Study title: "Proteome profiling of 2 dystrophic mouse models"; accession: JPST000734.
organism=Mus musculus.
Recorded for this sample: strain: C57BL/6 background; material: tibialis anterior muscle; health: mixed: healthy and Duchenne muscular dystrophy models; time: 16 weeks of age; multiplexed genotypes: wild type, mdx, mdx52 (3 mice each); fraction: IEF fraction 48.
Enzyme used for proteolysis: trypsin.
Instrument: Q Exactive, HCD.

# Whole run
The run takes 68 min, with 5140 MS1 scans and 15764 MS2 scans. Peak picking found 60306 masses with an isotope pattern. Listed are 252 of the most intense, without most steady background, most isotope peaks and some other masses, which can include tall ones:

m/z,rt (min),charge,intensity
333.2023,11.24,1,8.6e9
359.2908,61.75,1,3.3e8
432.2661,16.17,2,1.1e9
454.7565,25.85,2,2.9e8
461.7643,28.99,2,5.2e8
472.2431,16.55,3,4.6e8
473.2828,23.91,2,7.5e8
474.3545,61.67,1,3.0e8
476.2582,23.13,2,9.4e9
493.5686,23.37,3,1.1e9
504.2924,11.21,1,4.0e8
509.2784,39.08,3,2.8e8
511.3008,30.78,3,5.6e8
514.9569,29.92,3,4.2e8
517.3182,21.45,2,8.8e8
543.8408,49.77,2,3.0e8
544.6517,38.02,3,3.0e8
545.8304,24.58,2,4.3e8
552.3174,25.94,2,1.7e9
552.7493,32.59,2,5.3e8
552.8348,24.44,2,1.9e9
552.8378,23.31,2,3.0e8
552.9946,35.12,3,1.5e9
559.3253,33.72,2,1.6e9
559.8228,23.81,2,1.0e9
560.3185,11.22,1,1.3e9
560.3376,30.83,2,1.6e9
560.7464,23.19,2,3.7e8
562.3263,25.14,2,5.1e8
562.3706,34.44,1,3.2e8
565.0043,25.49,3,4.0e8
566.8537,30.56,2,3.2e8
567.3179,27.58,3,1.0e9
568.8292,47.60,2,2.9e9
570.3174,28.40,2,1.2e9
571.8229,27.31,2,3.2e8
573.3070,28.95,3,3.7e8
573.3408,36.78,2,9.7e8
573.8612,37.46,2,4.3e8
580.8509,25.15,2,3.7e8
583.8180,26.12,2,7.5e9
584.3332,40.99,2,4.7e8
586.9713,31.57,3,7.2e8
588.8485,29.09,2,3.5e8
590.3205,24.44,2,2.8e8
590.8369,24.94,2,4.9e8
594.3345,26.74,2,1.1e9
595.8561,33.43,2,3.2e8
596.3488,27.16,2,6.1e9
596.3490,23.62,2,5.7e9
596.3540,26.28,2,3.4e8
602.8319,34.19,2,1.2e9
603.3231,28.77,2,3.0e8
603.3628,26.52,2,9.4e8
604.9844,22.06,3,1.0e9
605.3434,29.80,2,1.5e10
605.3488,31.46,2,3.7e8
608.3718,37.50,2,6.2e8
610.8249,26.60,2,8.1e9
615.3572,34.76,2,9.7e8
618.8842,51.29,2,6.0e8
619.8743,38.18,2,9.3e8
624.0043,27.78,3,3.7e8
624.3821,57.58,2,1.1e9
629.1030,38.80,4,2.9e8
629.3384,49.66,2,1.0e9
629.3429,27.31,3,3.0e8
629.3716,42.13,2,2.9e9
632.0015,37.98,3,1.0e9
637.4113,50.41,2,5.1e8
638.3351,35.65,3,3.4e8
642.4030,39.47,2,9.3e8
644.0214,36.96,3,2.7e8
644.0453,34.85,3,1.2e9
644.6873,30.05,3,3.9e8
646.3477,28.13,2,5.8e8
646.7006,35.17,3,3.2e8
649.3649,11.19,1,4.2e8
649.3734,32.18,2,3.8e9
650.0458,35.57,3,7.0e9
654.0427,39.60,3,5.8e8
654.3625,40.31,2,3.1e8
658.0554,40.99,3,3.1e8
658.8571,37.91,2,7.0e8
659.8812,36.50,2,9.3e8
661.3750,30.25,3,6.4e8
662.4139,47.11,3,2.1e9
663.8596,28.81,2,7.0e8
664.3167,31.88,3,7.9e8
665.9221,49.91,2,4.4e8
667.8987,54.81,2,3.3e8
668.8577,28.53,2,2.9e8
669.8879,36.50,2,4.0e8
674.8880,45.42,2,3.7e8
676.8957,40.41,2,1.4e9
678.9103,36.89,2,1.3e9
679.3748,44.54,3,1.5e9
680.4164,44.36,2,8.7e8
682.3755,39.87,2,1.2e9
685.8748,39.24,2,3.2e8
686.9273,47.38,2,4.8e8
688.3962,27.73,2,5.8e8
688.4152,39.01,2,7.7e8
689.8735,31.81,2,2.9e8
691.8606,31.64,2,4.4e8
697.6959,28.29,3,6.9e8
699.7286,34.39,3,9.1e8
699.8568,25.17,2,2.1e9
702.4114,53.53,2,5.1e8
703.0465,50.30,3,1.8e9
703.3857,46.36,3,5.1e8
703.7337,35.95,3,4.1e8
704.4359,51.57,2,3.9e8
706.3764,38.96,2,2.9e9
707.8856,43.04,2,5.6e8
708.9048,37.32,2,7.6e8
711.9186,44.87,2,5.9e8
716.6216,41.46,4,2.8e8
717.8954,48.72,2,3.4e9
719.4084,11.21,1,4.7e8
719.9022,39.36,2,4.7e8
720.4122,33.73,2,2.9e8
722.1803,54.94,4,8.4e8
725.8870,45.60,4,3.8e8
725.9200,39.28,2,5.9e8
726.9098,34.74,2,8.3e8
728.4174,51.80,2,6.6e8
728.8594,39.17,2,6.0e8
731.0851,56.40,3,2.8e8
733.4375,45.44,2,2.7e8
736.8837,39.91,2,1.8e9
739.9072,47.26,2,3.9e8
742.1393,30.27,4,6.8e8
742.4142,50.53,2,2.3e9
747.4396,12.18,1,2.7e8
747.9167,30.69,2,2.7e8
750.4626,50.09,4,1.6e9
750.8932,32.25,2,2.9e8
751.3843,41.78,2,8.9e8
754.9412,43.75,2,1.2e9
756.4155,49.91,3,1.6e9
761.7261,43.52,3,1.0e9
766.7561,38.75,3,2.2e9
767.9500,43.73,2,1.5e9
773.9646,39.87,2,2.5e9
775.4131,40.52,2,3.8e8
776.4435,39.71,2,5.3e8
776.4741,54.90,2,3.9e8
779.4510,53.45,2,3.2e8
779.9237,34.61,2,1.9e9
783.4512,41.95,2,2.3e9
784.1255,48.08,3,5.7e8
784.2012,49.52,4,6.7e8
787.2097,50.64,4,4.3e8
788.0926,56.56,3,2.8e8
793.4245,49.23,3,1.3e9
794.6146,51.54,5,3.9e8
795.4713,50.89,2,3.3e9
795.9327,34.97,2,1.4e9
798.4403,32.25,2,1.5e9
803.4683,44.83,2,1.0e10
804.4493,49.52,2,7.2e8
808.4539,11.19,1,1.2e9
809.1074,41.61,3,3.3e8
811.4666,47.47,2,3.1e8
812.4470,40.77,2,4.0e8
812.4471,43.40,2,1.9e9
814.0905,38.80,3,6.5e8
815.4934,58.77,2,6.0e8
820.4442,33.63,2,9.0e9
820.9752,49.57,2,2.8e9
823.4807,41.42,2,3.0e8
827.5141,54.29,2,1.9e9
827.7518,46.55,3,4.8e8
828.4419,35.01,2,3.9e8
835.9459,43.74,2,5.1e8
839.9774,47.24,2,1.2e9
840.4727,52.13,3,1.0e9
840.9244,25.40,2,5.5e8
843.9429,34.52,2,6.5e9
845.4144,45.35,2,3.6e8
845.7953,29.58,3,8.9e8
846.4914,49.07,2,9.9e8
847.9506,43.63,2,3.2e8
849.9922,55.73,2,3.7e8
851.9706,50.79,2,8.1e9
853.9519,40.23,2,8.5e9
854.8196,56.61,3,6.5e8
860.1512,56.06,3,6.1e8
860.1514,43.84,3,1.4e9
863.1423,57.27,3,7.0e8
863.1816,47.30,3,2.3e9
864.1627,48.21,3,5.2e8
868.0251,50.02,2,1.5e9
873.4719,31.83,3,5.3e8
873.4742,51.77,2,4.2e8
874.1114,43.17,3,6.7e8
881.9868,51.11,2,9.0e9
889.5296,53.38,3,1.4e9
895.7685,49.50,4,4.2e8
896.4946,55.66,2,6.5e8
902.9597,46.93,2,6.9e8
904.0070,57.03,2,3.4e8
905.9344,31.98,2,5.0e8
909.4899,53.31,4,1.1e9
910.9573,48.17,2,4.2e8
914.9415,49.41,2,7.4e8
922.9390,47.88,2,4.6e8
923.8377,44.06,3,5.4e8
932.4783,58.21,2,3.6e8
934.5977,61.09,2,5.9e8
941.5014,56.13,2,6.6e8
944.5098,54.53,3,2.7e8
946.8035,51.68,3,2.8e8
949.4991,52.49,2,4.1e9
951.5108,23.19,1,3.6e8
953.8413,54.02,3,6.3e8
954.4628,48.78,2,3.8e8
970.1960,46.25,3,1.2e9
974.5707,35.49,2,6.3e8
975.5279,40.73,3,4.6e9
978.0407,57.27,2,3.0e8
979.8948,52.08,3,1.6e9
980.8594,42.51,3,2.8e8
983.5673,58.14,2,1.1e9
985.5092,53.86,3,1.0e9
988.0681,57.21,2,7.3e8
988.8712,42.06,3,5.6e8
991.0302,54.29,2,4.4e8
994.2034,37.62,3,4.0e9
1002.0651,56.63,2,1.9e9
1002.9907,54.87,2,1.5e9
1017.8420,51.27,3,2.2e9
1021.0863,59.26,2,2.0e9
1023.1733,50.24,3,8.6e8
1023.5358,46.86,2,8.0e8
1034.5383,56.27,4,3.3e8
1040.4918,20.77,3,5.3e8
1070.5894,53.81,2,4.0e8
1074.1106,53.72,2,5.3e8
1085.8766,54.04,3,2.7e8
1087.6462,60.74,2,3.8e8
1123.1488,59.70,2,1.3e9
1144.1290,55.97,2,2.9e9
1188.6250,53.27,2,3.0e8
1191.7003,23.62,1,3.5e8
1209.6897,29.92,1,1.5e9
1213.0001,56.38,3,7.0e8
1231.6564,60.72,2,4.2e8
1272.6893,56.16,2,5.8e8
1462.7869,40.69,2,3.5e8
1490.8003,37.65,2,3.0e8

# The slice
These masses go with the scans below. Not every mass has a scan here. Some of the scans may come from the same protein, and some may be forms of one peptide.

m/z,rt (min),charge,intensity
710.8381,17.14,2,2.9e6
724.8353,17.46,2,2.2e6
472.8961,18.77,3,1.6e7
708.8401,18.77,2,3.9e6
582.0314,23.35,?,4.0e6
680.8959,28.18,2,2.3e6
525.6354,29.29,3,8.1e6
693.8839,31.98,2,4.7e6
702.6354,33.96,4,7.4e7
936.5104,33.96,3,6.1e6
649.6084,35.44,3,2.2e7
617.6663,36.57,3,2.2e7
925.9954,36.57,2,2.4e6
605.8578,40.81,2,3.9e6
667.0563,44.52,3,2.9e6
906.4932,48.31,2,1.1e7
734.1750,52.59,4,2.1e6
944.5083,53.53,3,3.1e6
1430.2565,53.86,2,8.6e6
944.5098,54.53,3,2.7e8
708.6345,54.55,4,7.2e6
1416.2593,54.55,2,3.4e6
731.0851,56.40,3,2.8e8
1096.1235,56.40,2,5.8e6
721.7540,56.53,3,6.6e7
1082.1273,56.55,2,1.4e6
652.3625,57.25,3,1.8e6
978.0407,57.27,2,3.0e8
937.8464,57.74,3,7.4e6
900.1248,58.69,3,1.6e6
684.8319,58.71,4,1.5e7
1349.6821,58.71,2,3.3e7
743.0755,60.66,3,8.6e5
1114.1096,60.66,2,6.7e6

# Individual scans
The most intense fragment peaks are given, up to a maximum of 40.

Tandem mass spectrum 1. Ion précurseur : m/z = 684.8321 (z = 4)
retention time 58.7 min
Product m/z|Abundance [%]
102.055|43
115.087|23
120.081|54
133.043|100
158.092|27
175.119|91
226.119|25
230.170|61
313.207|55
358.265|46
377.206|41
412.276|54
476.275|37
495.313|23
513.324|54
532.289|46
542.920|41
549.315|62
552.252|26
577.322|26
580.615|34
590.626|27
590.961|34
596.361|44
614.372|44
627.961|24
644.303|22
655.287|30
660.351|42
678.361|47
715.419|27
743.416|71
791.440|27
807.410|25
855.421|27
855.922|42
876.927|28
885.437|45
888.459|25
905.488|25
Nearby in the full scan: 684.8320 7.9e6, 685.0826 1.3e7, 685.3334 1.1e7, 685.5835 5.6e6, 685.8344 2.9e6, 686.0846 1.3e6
Proposed peptide: no reliable match

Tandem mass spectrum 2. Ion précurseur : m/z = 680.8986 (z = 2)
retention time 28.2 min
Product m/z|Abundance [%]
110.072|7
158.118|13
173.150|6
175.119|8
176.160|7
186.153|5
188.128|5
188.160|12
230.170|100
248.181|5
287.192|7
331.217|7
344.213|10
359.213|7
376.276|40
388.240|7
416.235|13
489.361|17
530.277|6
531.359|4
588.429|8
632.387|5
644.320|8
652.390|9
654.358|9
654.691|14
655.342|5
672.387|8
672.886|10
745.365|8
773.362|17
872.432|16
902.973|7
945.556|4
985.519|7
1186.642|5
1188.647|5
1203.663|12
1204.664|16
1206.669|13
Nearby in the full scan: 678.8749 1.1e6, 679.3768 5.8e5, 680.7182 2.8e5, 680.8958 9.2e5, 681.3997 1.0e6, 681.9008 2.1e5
Proposed peptide: (tmt)-GENNEVLK(tmt)
Assignment confidence: 0.99
Not ruled out: nothing close
Protein: Aspartate aminotransferase, mitochondrial (Got2, P05202)
Annotated peaks: {"y1": 376.276, "y2": 489.361, "y3": 588.429, "y6": 945.556, "b1": 287.192, "b2": 416.235, "b3": 530.277, "b4": 644.320, "b5": 773.362, "b6": 872.432, "b7": 985.519, "a2": 388.240, "a5": 745.365, "parent-NH3^2": 672.387, "intact tag": 230.170, "parent-NH3^2+i": 672.886}

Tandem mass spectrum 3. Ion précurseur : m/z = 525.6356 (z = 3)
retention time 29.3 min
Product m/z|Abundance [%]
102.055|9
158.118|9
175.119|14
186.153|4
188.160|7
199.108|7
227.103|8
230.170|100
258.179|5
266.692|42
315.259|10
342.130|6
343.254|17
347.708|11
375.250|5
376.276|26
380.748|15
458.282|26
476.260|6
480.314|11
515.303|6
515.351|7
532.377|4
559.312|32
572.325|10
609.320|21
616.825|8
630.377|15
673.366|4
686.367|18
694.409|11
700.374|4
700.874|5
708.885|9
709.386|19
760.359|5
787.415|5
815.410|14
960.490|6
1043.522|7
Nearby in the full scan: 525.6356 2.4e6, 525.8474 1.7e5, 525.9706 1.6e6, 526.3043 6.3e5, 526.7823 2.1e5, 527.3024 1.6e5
Proposed peptide: (tmt)-IDGGNELDRK(tmt)
Assignment confidence: 0.99
Not ruled out: nothing close
Protein: Lipopolysaccharide-responsive and beige-like anchor protein (Lrba, Q9ESE1)
Annotated peaks: {"y1": 376.276, "y2": 532.377, "y2^2": 266.692, "y4^2": 380.748, "y8^2": 559.312, "y9^2": 616.825, "b1": 343.254, "b2": 458.282, "b3": 515.303, "b4": 572.325, "b5": 686.367, "b6": 815.410, "b8": 1043.522, "y2-NH3": 515.351, "y2-NH3^2": 258.179, "y3-NH3": 630.377, "a1": 315.259, "a6": 787.415, "immonium E": 102.055, "intact tag": 230.170}

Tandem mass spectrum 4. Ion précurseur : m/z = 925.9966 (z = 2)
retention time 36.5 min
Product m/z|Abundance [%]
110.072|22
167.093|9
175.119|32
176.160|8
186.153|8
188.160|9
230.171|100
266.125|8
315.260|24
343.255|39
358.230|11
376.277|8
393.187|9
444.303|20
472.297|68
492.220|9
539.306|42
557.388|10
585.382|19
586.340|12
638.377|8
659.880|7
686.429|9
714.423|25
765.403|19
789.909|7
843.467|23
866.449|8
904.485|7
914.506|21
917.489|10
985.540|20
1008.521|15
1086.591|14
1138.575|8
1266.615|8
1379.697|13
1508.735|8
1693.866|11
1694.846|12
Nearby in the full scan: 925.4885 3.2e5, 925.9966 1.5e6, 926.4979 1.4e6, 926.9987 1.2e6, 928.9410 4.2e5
Proposed peptide: (tmt)-LELEEAATPEGHAVR
Assignment confidence: 0.99
Not ruled out: nothing close
Protein: Laminin subunit alpha-5 (Lama5, Q61001)
Annotated peaks: {"y1": 175.119, "y5": 539.306, "y7": 765.403, "y8": 866.449, "y10": 1008.521, "y12": 1266.615, "y13": 1379.697, "y14": 1508.735, "b1": 343.255, "b2": 472.297, "b3": 585.382, "b4": 714.423, "b5": 843.467, "b6": 914.506, "b7": 985.540, "b8": 1086.591, "a1": 315.260, "a2": 444.303, "a3": 557.388, "a4": 686.429, "parent-NH3^2": 917.489, "int GHA": 266.125, "int PEGHA": 492.220, "immonium H": 110.072, "intact tag": 230.171}

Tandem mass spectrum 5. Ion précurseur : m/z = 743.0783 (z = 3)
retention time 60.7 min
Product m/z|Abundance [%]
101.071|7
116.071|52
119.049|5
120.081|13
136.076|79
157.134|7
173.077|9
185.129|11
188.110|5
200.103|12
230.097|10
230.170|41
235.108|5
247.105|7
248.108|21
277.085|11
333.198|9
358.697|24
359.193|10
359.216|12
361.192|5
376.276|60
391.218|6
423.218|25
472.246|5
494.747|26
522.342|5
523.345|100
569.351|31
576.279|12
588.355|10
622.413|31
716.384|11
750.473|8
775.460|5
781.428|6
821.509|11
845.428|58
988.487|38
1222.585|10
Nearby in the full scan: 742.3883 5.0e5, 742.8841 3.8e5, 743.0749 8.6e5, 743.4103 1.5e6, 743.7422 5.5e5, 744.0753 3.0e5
Proposed peptide: (tmt)-EPLM(ox)EE(me)YAIAAQVFK(tmt)
Assignment confidence: 0.90
Not ruled out: nothing close
Protein: AMP deaminase 1 (Ampd1, Q3V1D3)
Annotated peaks: {"y1": 376.276, "y2": 523.345, "y3": 622.413, "y4": 750.473, "y5": 821.509, "b1": 359.216, "b3": 569.351, "b4": 716.384, "b5": 845.428, "b6": 988.487, "b8": 1222.585, "b5-CH4SO": 781.428, "int AI-CO": 157.134, "int AI": 185.129, "int AQ": 200.103, "int YA": 235.108, "int M(ox)E": 277.085, "immonium Q": 101.071, "immonium F": 120.081, "immonium Y": 136.076, "intact tag": 230.170}

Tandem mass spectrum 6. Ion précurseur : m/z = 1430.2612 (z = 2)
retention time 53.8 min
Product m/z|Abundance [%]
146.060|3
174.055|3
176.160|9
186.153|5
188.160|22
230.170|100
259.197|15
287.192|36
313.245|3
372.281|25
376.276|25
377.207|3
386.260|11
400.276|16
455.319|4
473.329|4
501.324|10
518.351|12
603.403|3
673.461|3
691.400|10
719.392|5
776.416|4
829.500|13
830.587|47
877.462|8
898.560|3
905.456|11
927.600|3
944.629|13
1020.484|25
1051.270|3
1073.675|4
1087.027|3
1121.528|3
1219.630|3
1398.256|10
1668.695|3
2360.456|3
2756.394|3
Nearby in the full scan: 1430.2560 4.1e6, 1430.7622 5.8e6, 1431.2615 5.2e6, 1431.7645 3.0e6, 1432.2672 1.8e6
Proposed peptide: (tmt)-GITW(diox)GEDTLM(ox)EYLENPK(tmt)K(tmt)
Assignment confidence: 0.90
Not ruled out: nothing close
Protein: Cytochrome c, somatic (Cycs, P62897)
Annotated peaks: {"y1": 376.276, "y3": 830.587, "y4": 944.629, "y5": 1073.675, "b1": 287.192, "b2": 400.276, "b3": 501.324, "b4": 719.392, "b5": 776.416, "b6": 905.456, "b7": 1020.484, "b8": 1121.528, "y4-NH3": 927.600, "a1": 259.197, "a2": 372.281, "a3": 473.329, "a4": 691.400, "a6": 877.462, "parent-CH4SO^2": 1398.256, "int PK(tmt)": 455.319, "intact tag": 230.170}

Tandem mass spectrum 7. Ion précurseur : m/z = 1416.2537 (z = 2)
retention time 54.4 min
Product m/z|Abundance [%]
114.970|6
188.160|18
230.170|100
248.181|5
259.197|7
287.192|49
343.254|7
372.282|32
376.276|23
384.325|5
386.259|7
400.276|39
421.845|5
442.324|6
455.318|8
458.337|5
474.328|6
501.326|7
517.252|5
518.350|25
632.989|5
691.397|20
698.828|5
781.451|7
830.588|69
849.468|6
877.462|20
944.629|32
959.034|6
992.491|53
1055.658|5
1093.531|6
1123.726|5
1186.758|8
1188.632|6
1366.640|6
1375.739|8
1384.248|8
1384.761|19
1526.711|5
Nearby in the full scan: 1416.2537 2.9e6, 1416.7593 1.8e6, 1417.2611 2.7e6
Relative to scan 6, the neutral mass is about 28.01 Da lighter. The peaks in common include scan 6's b1, b2, b3, y1, y3 and y4. Moved by the same mass: scan 6's b7 to 992.491, b8 to 1093.531.
Proposed peptide: (tmt)-GITW(kyn)GEDTLM(ox)EYLENPK(tmt)K(tmt)
Assignment confidence: 0.90
Not ruled out: nothing close
Protein: Cytochrome c, somatic (Cycs, P62897)
Annotated peaks: {"y1": 376.276, "y3": 830.588, "y4": 944.629, "y6": 1186.758, "b1": 287.192, "b2": 400.276, "b3": 501.326, "b4": 691.397, "b6": 877.462, "b7": 992.491, "b8": 1093.531, "y5-H2O": 1055.658, "a1": 259.197, "a2": 372.282, "a6": 849.468, "int PK(tmt)": 455.318, "intact tag": 230.170}

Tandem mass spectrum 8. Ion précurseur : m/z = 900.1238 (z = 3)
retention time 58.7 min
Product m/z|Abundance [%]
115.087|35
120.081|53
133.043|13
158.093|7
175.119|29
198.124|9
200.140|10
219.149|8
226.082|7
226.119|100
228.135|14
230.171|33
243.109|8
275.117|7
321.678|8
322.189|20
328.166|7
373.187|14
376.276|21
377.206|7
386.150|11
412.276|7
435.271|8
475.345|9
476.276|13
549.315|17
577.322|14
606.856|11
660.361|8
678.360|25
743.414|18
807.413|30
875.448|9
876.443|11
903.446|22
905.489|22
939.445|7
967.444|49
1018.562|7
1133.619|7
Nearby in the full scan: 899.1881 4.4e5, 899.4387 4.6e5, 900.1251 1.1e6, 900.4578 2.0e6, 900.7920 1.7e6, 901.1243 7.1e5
Proposed peptide: (tmt)-M(ox)VTTEC(cam)PQFVQNINIENLFR
Assignment confidence: 0.99
Not ruled out: nothing close
Protein: Protein S100-A8 (S100a8, P27005)
Annotated peaks: {"y1": 175.119, "y2": 322.189, "y3": 435.271, "y4": 549.315, "y7": 905.489, "y8": 1018.562, "b1": 377.206, "b2": 476.276, "b3": 577.322, "b5": 807.413, "b6": 967.444, "y1-NH3": 158.093, "b2-CH4SO": 412.276, "b4-H2O": 660.361, "b5-CH4SO": 743.414, "b6-CH4SO": 903.446, "a6": 939.445, "int PQ-CO": 198.124, "int VQ-CO": 200.140, "int PQ": 226.119, "int VQ": 228.135, "int QN": 243.109, "int PQF": 373.187, "int C(cam)PQ": 386.150, "immonium F": 120.081, "immonium C(cam)": 133.043, "intact tag": 230.171}

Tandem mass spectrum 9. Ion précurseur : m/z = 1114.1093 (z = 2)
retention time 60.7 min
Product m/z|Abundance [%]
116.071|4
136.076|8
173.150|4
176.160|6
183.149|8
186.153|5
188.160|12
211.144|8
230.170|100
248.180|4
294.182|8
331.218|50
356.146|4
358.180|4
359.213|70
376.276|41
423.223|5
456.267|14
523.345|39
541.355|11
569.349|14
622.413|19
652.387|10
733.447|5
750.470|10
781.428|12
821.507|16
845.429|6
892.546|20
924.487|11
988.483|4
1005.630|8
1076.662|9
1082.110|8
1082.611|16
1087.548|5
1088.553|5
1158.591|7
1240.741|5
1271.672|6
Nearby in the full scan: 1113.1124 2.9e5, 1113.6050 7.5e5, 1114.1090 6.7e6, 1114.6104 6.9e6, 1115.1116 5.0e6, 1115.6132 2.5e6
The same neutral mass as scan 5, at another charge and at about the same time. The peaks in common include scan 5's b3, b5, b6, y1, y2, y3, y4 and y5.
Proposed peptide: (tmt)-EPLM(ox)EE(me)YAIAAQVFK(tmt)
Assignment confidence: 0.85
Not ruled out: another sequence or form, probability 0.15
Protein: AMP deaminase 1 (Ampd1, Q3V1D3)
Annotated peaks: {"y1": 376.276, "y2": 523.345, "y3": 622.413, "y4": 750.470, "y5": 821.507, "y6": 892.546, "y7": 1005.630, "y8": 1076.662, "b1": 359.213, "b2": 456.267, "b3": 569.349, "b5": 845.429, "b6": 988.483, "y4-NH3": 733.447, "b4-CH4SO": 652.387, "b5-CH4SO": 781.428, "b6-CH4SO": 924.487, "b7-CH4SO": 1087.548, "b8-CH4SO": 1158.591, "b9-CH4SO": 1271.672, "a1": 331.218, "a3": 541.355, "parent-CH4SO^2": 1082.110, "int PL-CO": 183.149, "int PL": 211.144, "int PLM(ox)": 358.180, "immonium Y": 136.076, "intact tag": 230.170, "parent-CH4SO^2+i": 1082.611, "b7-CH4SO+i": 1088.553}

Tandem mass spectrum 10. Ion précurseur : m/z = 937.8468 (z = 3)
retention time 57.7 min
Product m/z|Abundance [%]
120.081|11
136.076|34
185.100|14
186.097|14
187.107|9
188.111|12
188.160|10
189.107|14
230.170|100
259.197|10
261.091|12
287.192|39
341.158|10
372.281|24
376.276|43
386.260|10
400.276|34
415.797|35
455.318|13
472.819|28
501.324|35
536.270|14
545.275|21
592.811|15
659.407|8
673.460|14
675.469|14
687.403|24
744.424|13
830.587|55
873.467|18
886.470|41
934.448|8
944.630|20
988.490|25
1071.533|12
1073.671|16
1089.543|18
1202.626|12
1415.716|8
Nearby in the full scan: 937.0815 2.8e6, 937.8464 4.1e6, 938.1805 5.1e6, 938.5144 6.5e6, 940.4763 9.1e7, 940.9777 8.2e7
Compared with scan 7, the neutral mass is about 19.97 Da lighter. Shared peaks include scan 7's b1, b2, b3, y1, y3 and y4.
Proposed peptide: (tmt)-GITWGEDTLMEYLENPK(tmt)K(tmt)
Assignment confidence: 0.99
Not ruled out: nothing close
Protein: Cytochrome c, somatic (Cycs, P62897)
Annotated peaks: {"y1": 376.276, "y3": 830.587, "y3^2": 415.797, "y4": 944.630, "y4^2": 472.819, "y5": 1073.671, "b1": 287.192, "b2": 400.276, "b3": 501.324, "b4": 687.403, "b5": 744.424, "b6": 873.467, "b7": 988.490, "b8": 1089.543, "b9": 1202.626, "b8-H2O": 1071.533, "a1": 259.197, "a2": 372.281, "a4": 659.407, "int ME": 261.091, "int PK(tmt)": 455.318, "immonium Y": 136.076, "intact tag": 230.170}

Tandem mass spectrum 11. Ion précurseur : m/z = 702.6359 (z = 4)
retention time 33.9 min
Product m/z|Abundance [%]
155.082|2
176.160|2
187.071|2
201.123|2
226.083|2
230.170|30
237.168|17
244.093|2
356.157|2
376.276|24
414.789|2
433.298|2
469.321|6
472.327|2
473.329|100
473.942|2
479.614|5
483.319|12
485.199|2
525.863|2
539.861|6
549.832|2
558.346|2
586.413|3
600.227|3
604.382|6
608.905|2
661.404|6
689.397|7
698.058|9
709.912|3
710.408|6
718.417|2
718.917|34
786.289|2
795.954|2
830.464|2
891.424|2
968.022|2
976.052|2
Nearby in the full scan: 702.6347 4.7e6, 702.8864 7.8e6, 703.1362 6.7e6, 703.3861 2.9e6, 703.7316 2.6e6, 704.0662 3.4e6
Proposed peptide: (tmt)-IK(tmt)QHLENDPGSNEDADIPK(tmt)
Assignment confidence: 0.99
Not ruled out: nothing close
Protein: Thioredoxin-like protein 1 (Txnl1, Q8CDN6)
Annotated peaks: {"y1": 376.276, "y2": 473.329, "y2^2": 237.168, "y3": 586.413, "b3^2": 414.789, "b4^2": 483.319, "b5^2": 539.861, "b6^2": 604.382, "b7^2": 661.404, "b8^2": 718.917, "b8^3": 479.614, "b10^2": 795.954, "b8-H2O^2": 709.912, "b8-NH3^2": 710.408, "b11-H2O^2": 830.464, "int PG": 155.082, "int DA": 187.071, "int EN-H2O": 226.083, "int EN": 244.093, "int PGSN": 356.157, "int PGSNE": 485.199, "int PGSNED": 600.227, "intact tag": 230.170}

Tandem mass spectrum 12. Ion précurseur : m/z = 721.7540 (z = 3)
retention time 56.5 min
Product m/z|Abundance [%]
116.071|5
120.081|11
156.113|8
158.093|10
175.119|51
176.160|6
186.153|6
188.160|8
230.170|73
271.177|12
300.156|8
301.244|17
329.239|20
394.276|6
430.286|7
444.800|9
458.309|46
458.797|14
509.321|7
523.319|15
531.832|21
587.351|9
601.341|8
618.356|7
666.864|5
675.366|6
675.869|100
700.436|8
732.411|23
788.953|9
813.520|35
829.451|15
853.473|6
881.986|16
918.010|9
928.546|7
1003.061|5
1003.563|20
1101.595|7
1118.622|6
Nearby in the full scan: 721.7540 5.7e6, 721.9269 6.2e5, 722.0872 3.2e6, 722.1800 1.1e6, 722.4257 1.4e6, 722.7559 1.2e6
Proposed peptide: (tmt)-VTK(tmt)EEW(kyn)DIIEGLIR
Assignment confidence: 0.90
Not ruled out: nothing close
Protein: 2,4-dienoyl-CoA reductase [(3E)-enoyl-CoA-producing], mitochondrial (Decr1, Q9CQ62)
Annotated peaks: {"y1": 175.119, "y4": 458.309, "y5": 587.351, "y6": 700.436, "y7": 813.520, "y8": 928.546, "y9": 1118.622, "y13^2": 918.010, "b1": 329.239, "b2": 430.286, "b3^2": 394.276, "b4^2": 458.797, "b5^2": 523.319, "b6^2": 618.356, "b7^2": 675.869, "b8^2": 732.411, "b9^2": 788.953, "b10^2": 853.473, "b11^2": 881.986, "y1-NH3": 158.093, "y2-NH3": 271.177, "y9-NH3": 1101.595, "b7-H2O^2": 666.864, "a1": 301.244, "int IEG": 300.156, "intact tag": 230.170}

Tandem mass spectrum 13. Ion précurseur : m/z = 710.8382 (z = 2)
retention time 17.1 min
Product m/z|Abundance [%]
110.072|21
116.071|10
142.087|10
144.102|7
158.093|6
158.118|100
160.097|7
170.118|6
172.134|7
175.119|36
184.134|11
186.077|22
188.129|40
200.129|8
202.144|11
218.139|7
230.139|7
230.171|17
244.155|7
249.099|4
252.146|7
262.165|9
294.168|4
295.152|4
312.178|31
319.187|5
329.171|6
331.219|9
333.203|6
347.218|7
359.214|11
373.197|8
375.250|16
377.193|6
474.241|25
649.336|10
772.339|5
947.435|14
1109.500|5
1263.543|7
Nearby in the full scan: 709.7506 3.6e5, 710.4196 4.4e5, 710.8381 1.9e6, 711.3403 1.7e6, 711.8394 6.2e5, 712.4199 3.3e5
Proposed peptide: (tmt)-EDGTW(kyn)GTEHR
Assignment confidence: 0.35
Not ruled out: another sequence or form, probability 0.65
Protein: Galectin-1 (Lgals1, P16045), if the peptide is right
Annotated peaks: {"y1": 175.119, "y2": 312.178, "y8": 947.435, "b1": 359.214, "b2": 474.241, "b8": 1109.500, "y1-NH3": 158.093, "y2-H2O": 294.168, "y2-NH3": 295.152, "y6-NH3": 772.339, "a1": 331.219, "immonium H": 110.072, "intact tag": 230.171}

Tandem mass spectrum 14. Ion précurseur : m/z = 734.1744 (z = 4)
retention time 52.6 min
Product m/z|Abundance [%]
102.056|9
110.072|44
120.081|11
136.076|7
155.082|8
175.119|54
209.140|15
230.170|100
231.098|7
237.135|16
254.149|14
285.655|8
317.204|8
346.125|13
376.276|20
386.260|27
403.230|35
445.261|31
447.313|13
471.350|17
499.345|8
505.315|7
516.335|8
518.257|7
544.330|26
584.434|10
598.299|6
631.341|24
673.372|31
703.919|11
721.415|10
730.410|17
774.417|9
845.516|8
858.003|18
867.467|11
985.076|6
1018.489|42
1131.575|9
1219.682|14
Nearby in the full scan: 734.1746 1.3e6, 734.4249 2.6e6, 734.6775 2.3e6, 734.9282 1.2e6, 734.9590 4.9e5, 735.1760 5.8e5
Proposed peptide: (tmt)-SQVETEDLILK(tmt)PGVVHVIDIDR
Assignment confidence: 0.99
Not ruled out: nothing close
Protein: Aquaporin-4 (Aqp4, P55088)
Annotated peaks: {"y1": 175.119, "y3": 403.230, "y4": 518.257, "y5": 631.341, "y6": 730.410, "y7": 867.467, "y11": 1219.682, "y13^2": 845.516, "b1": 317.204, "b2": 445.261, "b3": 544.330, "b4": 673.372, "b5": 774.417, "b7": 1018.489, "b8": 1131.575, "b11^2": 858.003, "a3": 516.335, "int PG": 155.082, "int VH-CO": 209.140, "int ET": 231.098, "int VH": 237.135, "int PGV": 254.149, "int TED": 346.125, "int LK(tmt)": 471.350, "int ILK(tmt)": 584.434, "immonium E": 102.056, "immonium H": 110.072, "intact tag": 230.170}

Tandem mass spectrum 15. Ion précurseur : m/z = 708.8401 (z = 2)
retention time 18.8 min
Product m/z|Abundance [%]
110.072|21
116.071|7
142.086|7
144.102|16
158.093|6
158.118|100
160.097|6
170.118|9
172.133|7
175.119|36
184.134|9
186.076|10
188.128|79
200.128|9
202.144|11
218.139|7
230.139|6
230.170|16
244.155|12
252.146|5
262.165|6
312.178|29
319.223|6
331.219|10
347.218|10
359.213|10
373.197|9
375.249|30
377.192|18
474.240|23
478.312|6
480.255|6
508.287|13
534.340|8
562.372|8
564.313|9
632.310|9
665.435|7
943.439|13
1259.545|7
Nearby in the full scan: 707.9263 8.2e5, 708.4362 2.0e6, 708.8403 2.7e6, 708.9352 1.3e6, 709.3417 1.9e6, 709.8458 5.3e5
Proposed peptide: (tmt)-EDGTWGTEHR
Assignment confidence: 0.99
Not ruled out: nothing close
Protein: Galectin-1 (Lgals1, P16045)
Annotated peaks: {"y1": 175.119, "y2": 312.178, "y8": 943.439, "b1": 359.213, "b2": 474.240, "b4": 632.310, "y1-NH3": 158.093, "a1": 331.219, "immonium H": 110.072, "intact tag": 230.170}

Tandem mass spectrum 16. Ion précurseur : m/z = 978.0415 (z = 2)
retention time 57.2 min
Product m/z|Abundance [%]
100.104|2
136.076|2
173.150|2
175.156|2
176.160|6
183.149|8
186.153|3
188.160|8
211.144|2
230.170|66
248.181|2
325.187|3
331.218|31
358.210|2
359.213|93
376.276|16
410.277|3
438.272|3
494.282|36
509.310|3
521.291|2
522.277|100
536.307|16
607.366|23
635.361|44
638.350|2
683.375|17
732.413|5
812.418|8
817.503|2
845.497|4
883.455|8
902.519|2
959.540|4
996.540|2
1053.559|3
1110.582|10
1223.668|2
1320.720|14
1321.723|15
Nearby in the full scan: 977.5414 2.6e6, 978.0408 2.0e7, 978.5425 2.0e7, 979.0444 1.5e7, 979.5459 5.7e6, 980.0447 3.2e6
Proposed peptide: (tmt)-EYLPIGGLAEFC(cam)K(tmt)
Assignment confidence: 0.99
Not ruled out: nothing close
Protein: Aspartate aminotransferase, mitochondrial (Got2, P05202)
Annotated peaks: {"y1": 376.276, "y2": 536.307, "y3": 683.375, "y4": 812.418, "y5": 883.455, "y6": 996.540, "y7": 1053.559, "y8": 1110.582, "y9": 1223.668, "y10": 1320.720, "b1": 359.213, "b2": 522.277, "b3": 635.361, "b4": 732.413, "b5": 845.497, "b6": 902.519, "b7": 959.540, "a1": 331.218, "a2": 494.282, "a3": 607.366, "a5": 817.503, "int LP-CO": 183.149, "int LP": 211.144, "int PIGG": 325.187, "int PIGGL": 438.272, "int PIGGLA": 509.310, "immonium Y": 136.076, "intact tag": 230.170, "y10+i": 1321.723}

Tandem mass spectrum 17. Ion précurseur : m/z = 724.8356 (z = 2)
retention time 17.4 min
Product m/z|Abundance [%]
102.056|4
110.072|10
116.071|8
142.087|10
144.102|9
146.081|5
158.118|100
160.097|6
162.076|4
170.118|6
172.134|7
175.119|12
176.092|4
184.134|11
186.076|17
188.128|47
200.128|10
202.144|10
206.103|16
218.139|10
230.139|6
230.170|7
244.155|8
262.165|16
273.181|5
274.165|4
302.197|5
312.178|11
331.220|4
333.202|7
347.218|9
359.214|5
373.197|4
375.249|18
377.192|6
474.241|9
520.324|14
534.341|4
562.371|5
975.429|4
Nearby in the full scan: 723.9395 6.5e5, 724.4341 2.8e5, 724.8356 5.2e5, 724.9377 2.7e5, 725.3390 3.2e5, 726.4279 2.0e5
Proposed peptide: (tmt)-EDGTW(diox)GTEHR
Assignment confidence: 0.35
Not ruled out: another sequence or form, probability 0.65
Protein: Galectin-1 (Lgals1, P16045), if the peptide is right
Annotated peaks: {"y1": 175.119, "y2": 312.178, "y8": 975.429, "b1": 359.214, "b2": 474.241, "a1": 331.220, "immonium E": 102.056, "immonium H": 110.072, "intact tag": 230.170}

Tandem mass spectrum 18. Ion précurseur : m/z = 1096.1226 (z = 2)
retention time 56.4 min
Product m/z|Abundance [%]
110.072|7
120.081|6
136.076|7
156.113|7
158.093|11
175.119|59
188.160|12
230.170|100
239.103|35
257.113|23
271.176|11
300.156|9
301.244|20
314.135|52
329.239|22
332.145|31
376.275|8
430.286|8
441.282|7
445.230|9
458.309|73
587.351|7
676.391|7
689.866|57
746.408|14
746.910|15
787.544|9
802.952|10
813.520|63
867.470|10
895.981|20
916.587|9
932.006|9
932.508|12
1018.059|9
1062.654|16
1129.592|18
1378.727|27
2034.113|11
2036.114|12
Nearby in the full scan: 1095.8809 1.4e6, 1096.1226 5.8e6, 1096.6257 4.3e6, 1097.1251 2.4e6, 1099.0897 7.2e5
Compared with scan 12, this peptide measures about 27.99 Da heavier. Shared peaks include scan 12's b1, b2, y1, y4, y5 and y7. Moved by the same mass, divided by the ion's charge: scan 12's b7^2 to 689.866, b8^2 to 746.408, b9^2 to 802.952, b10^2 to 867.470, b11^2 to 895.981.
Proposed peptide: (tmt)-VTK(tmt)EEW(diox)DIIEGLIR
Assignment confidence: 0.85
Not ruled out: another sequence or form, probability 0.15
Protein: 2,4-dienoyl-CoA reductase [(3E)-enoyl-CoA-producing], mitochondrial (Decr1, Q9CQ62)
Annotated peaks: {"y1": 175.119, "y4": 458.309, "y5": 587.351, "y7": 813.520, "y13^2": 932.006, "b1": 329.239, "b2": 430.286, "b3": 787.544, "b4": 916.587, "b7": 1378.727, "b7^2": 689.866, "b8^2": 746.408, "b9^2": 802.952, "b10^2": 867.470, "b11^2": 895.981, "y1-NH3": 158.093, "y2-NH3": 271.176, "y4-NH3": 441.282, "y9-NH3": 1129.592, "a1": 301.244, "int IEG": 300.156, "intact tag": 230.170, "b8^2+i": 746.910, "y13^2+i": 932.508}

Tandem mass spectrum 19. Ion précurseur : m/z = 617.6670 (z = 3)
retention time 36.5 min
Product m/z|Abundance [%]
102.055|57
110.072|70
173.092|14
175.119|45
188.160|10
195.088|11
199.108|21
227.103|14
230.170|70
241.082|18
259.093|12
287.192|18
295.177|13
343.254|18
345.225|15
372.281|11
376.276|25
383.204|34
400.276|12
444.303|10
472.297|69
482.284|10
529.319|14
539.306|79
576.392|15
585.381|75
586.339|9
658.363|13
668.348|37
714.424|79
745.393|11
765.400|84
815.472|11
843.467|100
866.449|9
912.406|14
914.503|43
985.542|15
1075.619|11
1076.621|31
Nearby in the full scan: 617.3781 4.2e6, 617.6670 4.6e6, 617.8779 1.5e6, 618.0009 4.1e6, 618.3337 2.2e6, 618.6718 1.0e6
Same neutral mass as scan 4, at another charge and at about the same time. Shared peaks include scan 4's b4, b5, b6, b7, y1, y5, y7 and y8.
Proposed peptide: (tmt)-LELEEAATPEGHAVR
Assignment confidence: 0.99
Not ruled out: nothing close
Protein: Laminin subunit alpha-5 (Lama5, Q61001)
Annotated peaks: {"y1": 175.119, "y3": 345.225, "y4": 482.284, "y5": 539.306, "y6": 668.348, "y7": 765.400, "y7^2": 383.204, "y8": 866.449, "b1": 343.254, "b2": 472.297, "b3": 585.381, "b4": 714.424, "b5": 843.467, "b6": 914.503, "b7": 985.542, "a2": 444.303, "a5": 815.472, "int AT": 173.092, "int GH": 195.088, "int TP": 199.108, "int PE": 227.103, "int EE-H2O": 241.082, "int EE": 259.093, "immonium E": 102.055, "immonium H": 110.072, "intact tag": 230.170}

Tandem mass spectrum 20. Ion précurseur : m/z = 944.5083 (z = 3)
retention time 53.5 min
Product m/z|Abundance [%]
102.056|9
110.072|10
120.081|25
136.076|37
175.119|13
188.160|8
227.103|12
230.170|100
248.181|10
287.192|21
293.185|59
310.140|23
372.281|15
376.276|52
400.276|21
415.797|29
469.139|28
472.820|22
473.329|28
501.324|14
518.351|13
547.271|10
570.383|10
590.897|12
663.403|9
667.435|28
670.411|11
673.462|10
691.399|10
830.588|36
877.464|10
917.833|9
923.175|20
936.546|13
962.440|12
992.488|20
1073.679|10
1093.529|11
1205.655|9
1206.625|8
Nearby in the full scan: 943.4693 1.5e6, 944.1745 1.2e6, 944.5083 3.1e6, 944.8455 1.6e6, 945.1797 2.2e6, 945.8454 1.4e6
The same neutral mass as scan 7, at another charge. Shared peaks include that scan's b2, b3, b4, b6, b7, b8, y1 and y3.
Proposed peptide: (tmt)-GITW(kyn)GEDTLM(ox)EYLENPK(tmt)K(tmt)
Assignment confidence: 0.90
Not ruled out: nothing close
Protein: Cytochrome c, somatic (Cycs, P62897)
Annotated peaks: {"y1": 376.276, "y3": 830.588, "y3^2": 415.797, "y4^2": 472.820, "y5": 1073.679, "b1": 287.192, "b2": 400.276, "b3": 501.324, "b4": 691.399, "b6": 877.464, "b7": 992.488, "b8": 1093.529, "b9": 1206.625, "a2": 372.281, "a3": 473.329, "a4": 663.403, "parent-CH4SO^3": 923.175, "immonium E": 102.056, "immonium Y": 136.076, "intact tag": 230.170}

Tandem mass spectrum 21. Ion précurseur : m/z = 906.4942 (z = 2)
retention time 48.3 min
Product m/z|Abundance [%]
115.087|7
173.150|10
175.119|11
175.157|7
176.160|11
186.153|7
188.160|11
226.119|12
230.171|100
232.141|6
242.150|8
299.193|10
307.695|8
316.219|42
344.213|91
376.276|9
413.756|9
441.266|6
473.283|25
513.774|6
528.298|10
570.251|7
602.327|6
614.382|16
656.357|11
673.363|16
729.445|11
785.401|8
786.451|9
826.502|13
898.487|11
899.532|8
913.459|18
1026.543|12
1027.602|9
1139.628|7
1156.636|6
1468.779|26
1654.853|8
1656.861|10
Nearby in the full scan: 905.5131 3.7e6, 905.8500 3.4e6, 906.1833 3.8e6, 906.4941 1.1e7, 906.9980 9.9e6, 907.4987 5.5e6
Proposed peptide: (tmt)-NPSQEQLIAELQGR
Assignment confidence: 0.99
Not ruled out: nothing close
Protein: Paxillin (Pxn, A0A1D5RMM8)
Annotated peaks: {"y1": 175.119, "y2": 232.141, "y4": 473.283, "y5": 602.327, "y6": 673.363, "y7": 786.451, "y8": 899.532, "y10": 1156.636, "y13": 1468.779, "b1": 344.213, "b2": 441.266, "b3": 528.298, "b4": 656.357, "b5": 785.401, "b6": 913.459, "b7": 1026.543, "b8": 1139.628, "a1": 316.219, "int QL": 242.150, "int PSQEQ": 570.251, "intact tag": 230.171}

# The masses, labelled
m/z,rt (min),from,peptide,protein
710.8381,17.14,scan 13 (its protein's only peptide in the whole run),(tmt)-EDGTW(kyn)GTEHR (only a guess),"Lgals1, if the peptide is right (rests on one peptide)"
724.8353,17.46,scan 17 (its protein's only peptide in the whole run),(tmt)-EDGTW(diox)GTEHR (only a guess),"Lgals1, if the peptide is right (rests on one peptide)"
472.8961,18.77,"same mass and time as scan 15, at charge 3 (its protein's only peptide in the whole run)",(tmt)-EDGTWGTEHR,Lgals1 (rests on one peptide)
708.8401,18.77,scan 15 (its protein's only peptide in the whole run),(tmt)-EDGTWGTEHR,Lgals1 (rests on one peptide)
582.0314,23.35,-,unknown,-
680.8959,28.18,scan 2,(tmt)-GENNEVLK(tmt),Got2
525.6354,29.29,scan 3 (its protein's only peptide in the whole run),(tmt)-IDGGNELDRK(tmt),Lrba (rests on one peptide)
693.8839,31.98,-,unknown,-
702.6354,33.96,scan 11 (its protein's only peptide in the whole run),(tmt)-IK(tmt)QHLENDPGSNEDADIPK(tmt),Txnl1 (rests on one peptide)
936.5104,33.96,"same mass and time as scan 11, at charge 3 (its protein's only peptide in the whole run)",(tmt)-IK(tmt)QHLENDPGSNEDADIPK(tmt),Txnl1 (rests on one peptide)
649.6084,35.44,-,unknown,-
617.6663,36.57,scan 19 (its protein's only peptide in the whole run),(tmt)-LELEEAATPEGHAVR,Lama5 (rests on one peptide)
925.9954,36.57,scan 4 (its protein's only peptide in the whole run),(tmt)-LELEEAATPEGHAVR,Lama5 (rests on one peptide)
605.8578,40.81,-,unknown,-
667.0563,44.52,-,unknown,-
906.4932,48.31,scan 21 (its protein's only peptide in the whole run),(tmt)-NPSQEQLIAELQGR,Pxn (rests on one peptide)
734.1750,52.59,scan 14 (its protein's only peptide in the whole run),(tmt)-SQVETEDLILK(tmt)PGVVHVIDIDR,Aqp4 (rests on one peptide)
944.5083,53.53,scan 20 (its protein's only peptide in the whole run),(tmt)-GITW(kyn)GEDTLM(ox)EYLENPK(tmt)K(tmt),Cycs (rests on one peptide)
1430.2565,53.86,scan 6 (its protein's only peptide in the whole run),(tmt)-GITW(diox)GEDTLM(ox)EYLENPK(tmt)K(tmt),Cycs (rests on one peptide)
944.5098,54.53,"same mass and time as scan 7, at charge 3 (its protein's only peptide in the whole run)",(tmt)-GITW(kyn)GEDTLM(ox)EYLENPK(tmt)K(tmt),Cycs (rests on one peptide)
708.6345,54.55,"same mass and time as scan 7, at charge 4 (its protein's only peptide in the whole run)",(tmt)-GITW(kyn)GEDTLM(ox)EYLENPK(tmt)K(tmt),Cycs (rests on one peptide)
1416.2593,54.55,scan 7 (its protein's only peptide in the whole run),(tmt)-GITW(kyn)GEDTLM(ox)EYLENPK(tmt)K(tmt),Cycs (rests on one peptide)
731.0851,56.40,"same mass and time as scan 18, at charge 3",(tmt)-VTK(tmt)EEW(diox)DIIEGLIR,Decr1
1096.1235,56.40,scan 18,(tmt)-VTK(tmt)EEW(diox)DIIEGLIR,Decr1
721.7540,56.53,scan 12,(tmt)-VTK(tmt)EEW(kyn)DIIEGLIR,Decr1
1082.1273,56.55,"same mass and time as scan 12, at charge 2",(tmt)-VTK(tmt)EEW(kyn)DIIEGLIR,Decr1
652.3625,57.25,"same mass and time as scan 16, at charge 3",(tmt)-EYLPIGGLAEFC(cam)K(tmt),Got2
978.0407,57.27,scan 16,(tmt)-EYLPIGGLAEFC(cam)K(tmt),Got2
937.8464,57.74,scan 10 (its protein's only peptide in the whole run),(tmt)-GITWGEDTLMEYLENPK(tmt)K(tmt),Cycs (rests on one peptide)
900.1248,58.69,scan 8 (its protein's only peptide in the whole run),(tmt)-M(ox)VTTEC(cam)PQFVQNINIENLFR,S100a8 (rests on one peptide)
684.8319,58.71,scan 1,unknown,-
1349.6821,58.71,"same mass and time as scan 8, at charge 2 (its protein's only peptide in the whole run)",(tmt)-M(ox)VTTEC(cam)PQFVQNINIENLFR,S100a8 (rests on one peptide)
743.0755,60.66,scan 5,(tmt)-EPLM(ox)EE(me)YAIAAQVFK(tmt),Ampd1
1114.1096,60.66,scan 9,(tmt)-EPLM(ox)EE(me)YAIAAQVFK(tmt),Ampd1

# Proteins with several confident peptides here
- Scans 2 and 16: 2 peptides of Aspartate aminotransferase, mitochondrial (Got2, P05202). These scans cover residues 95-107 and 115-122 of its 430 residues.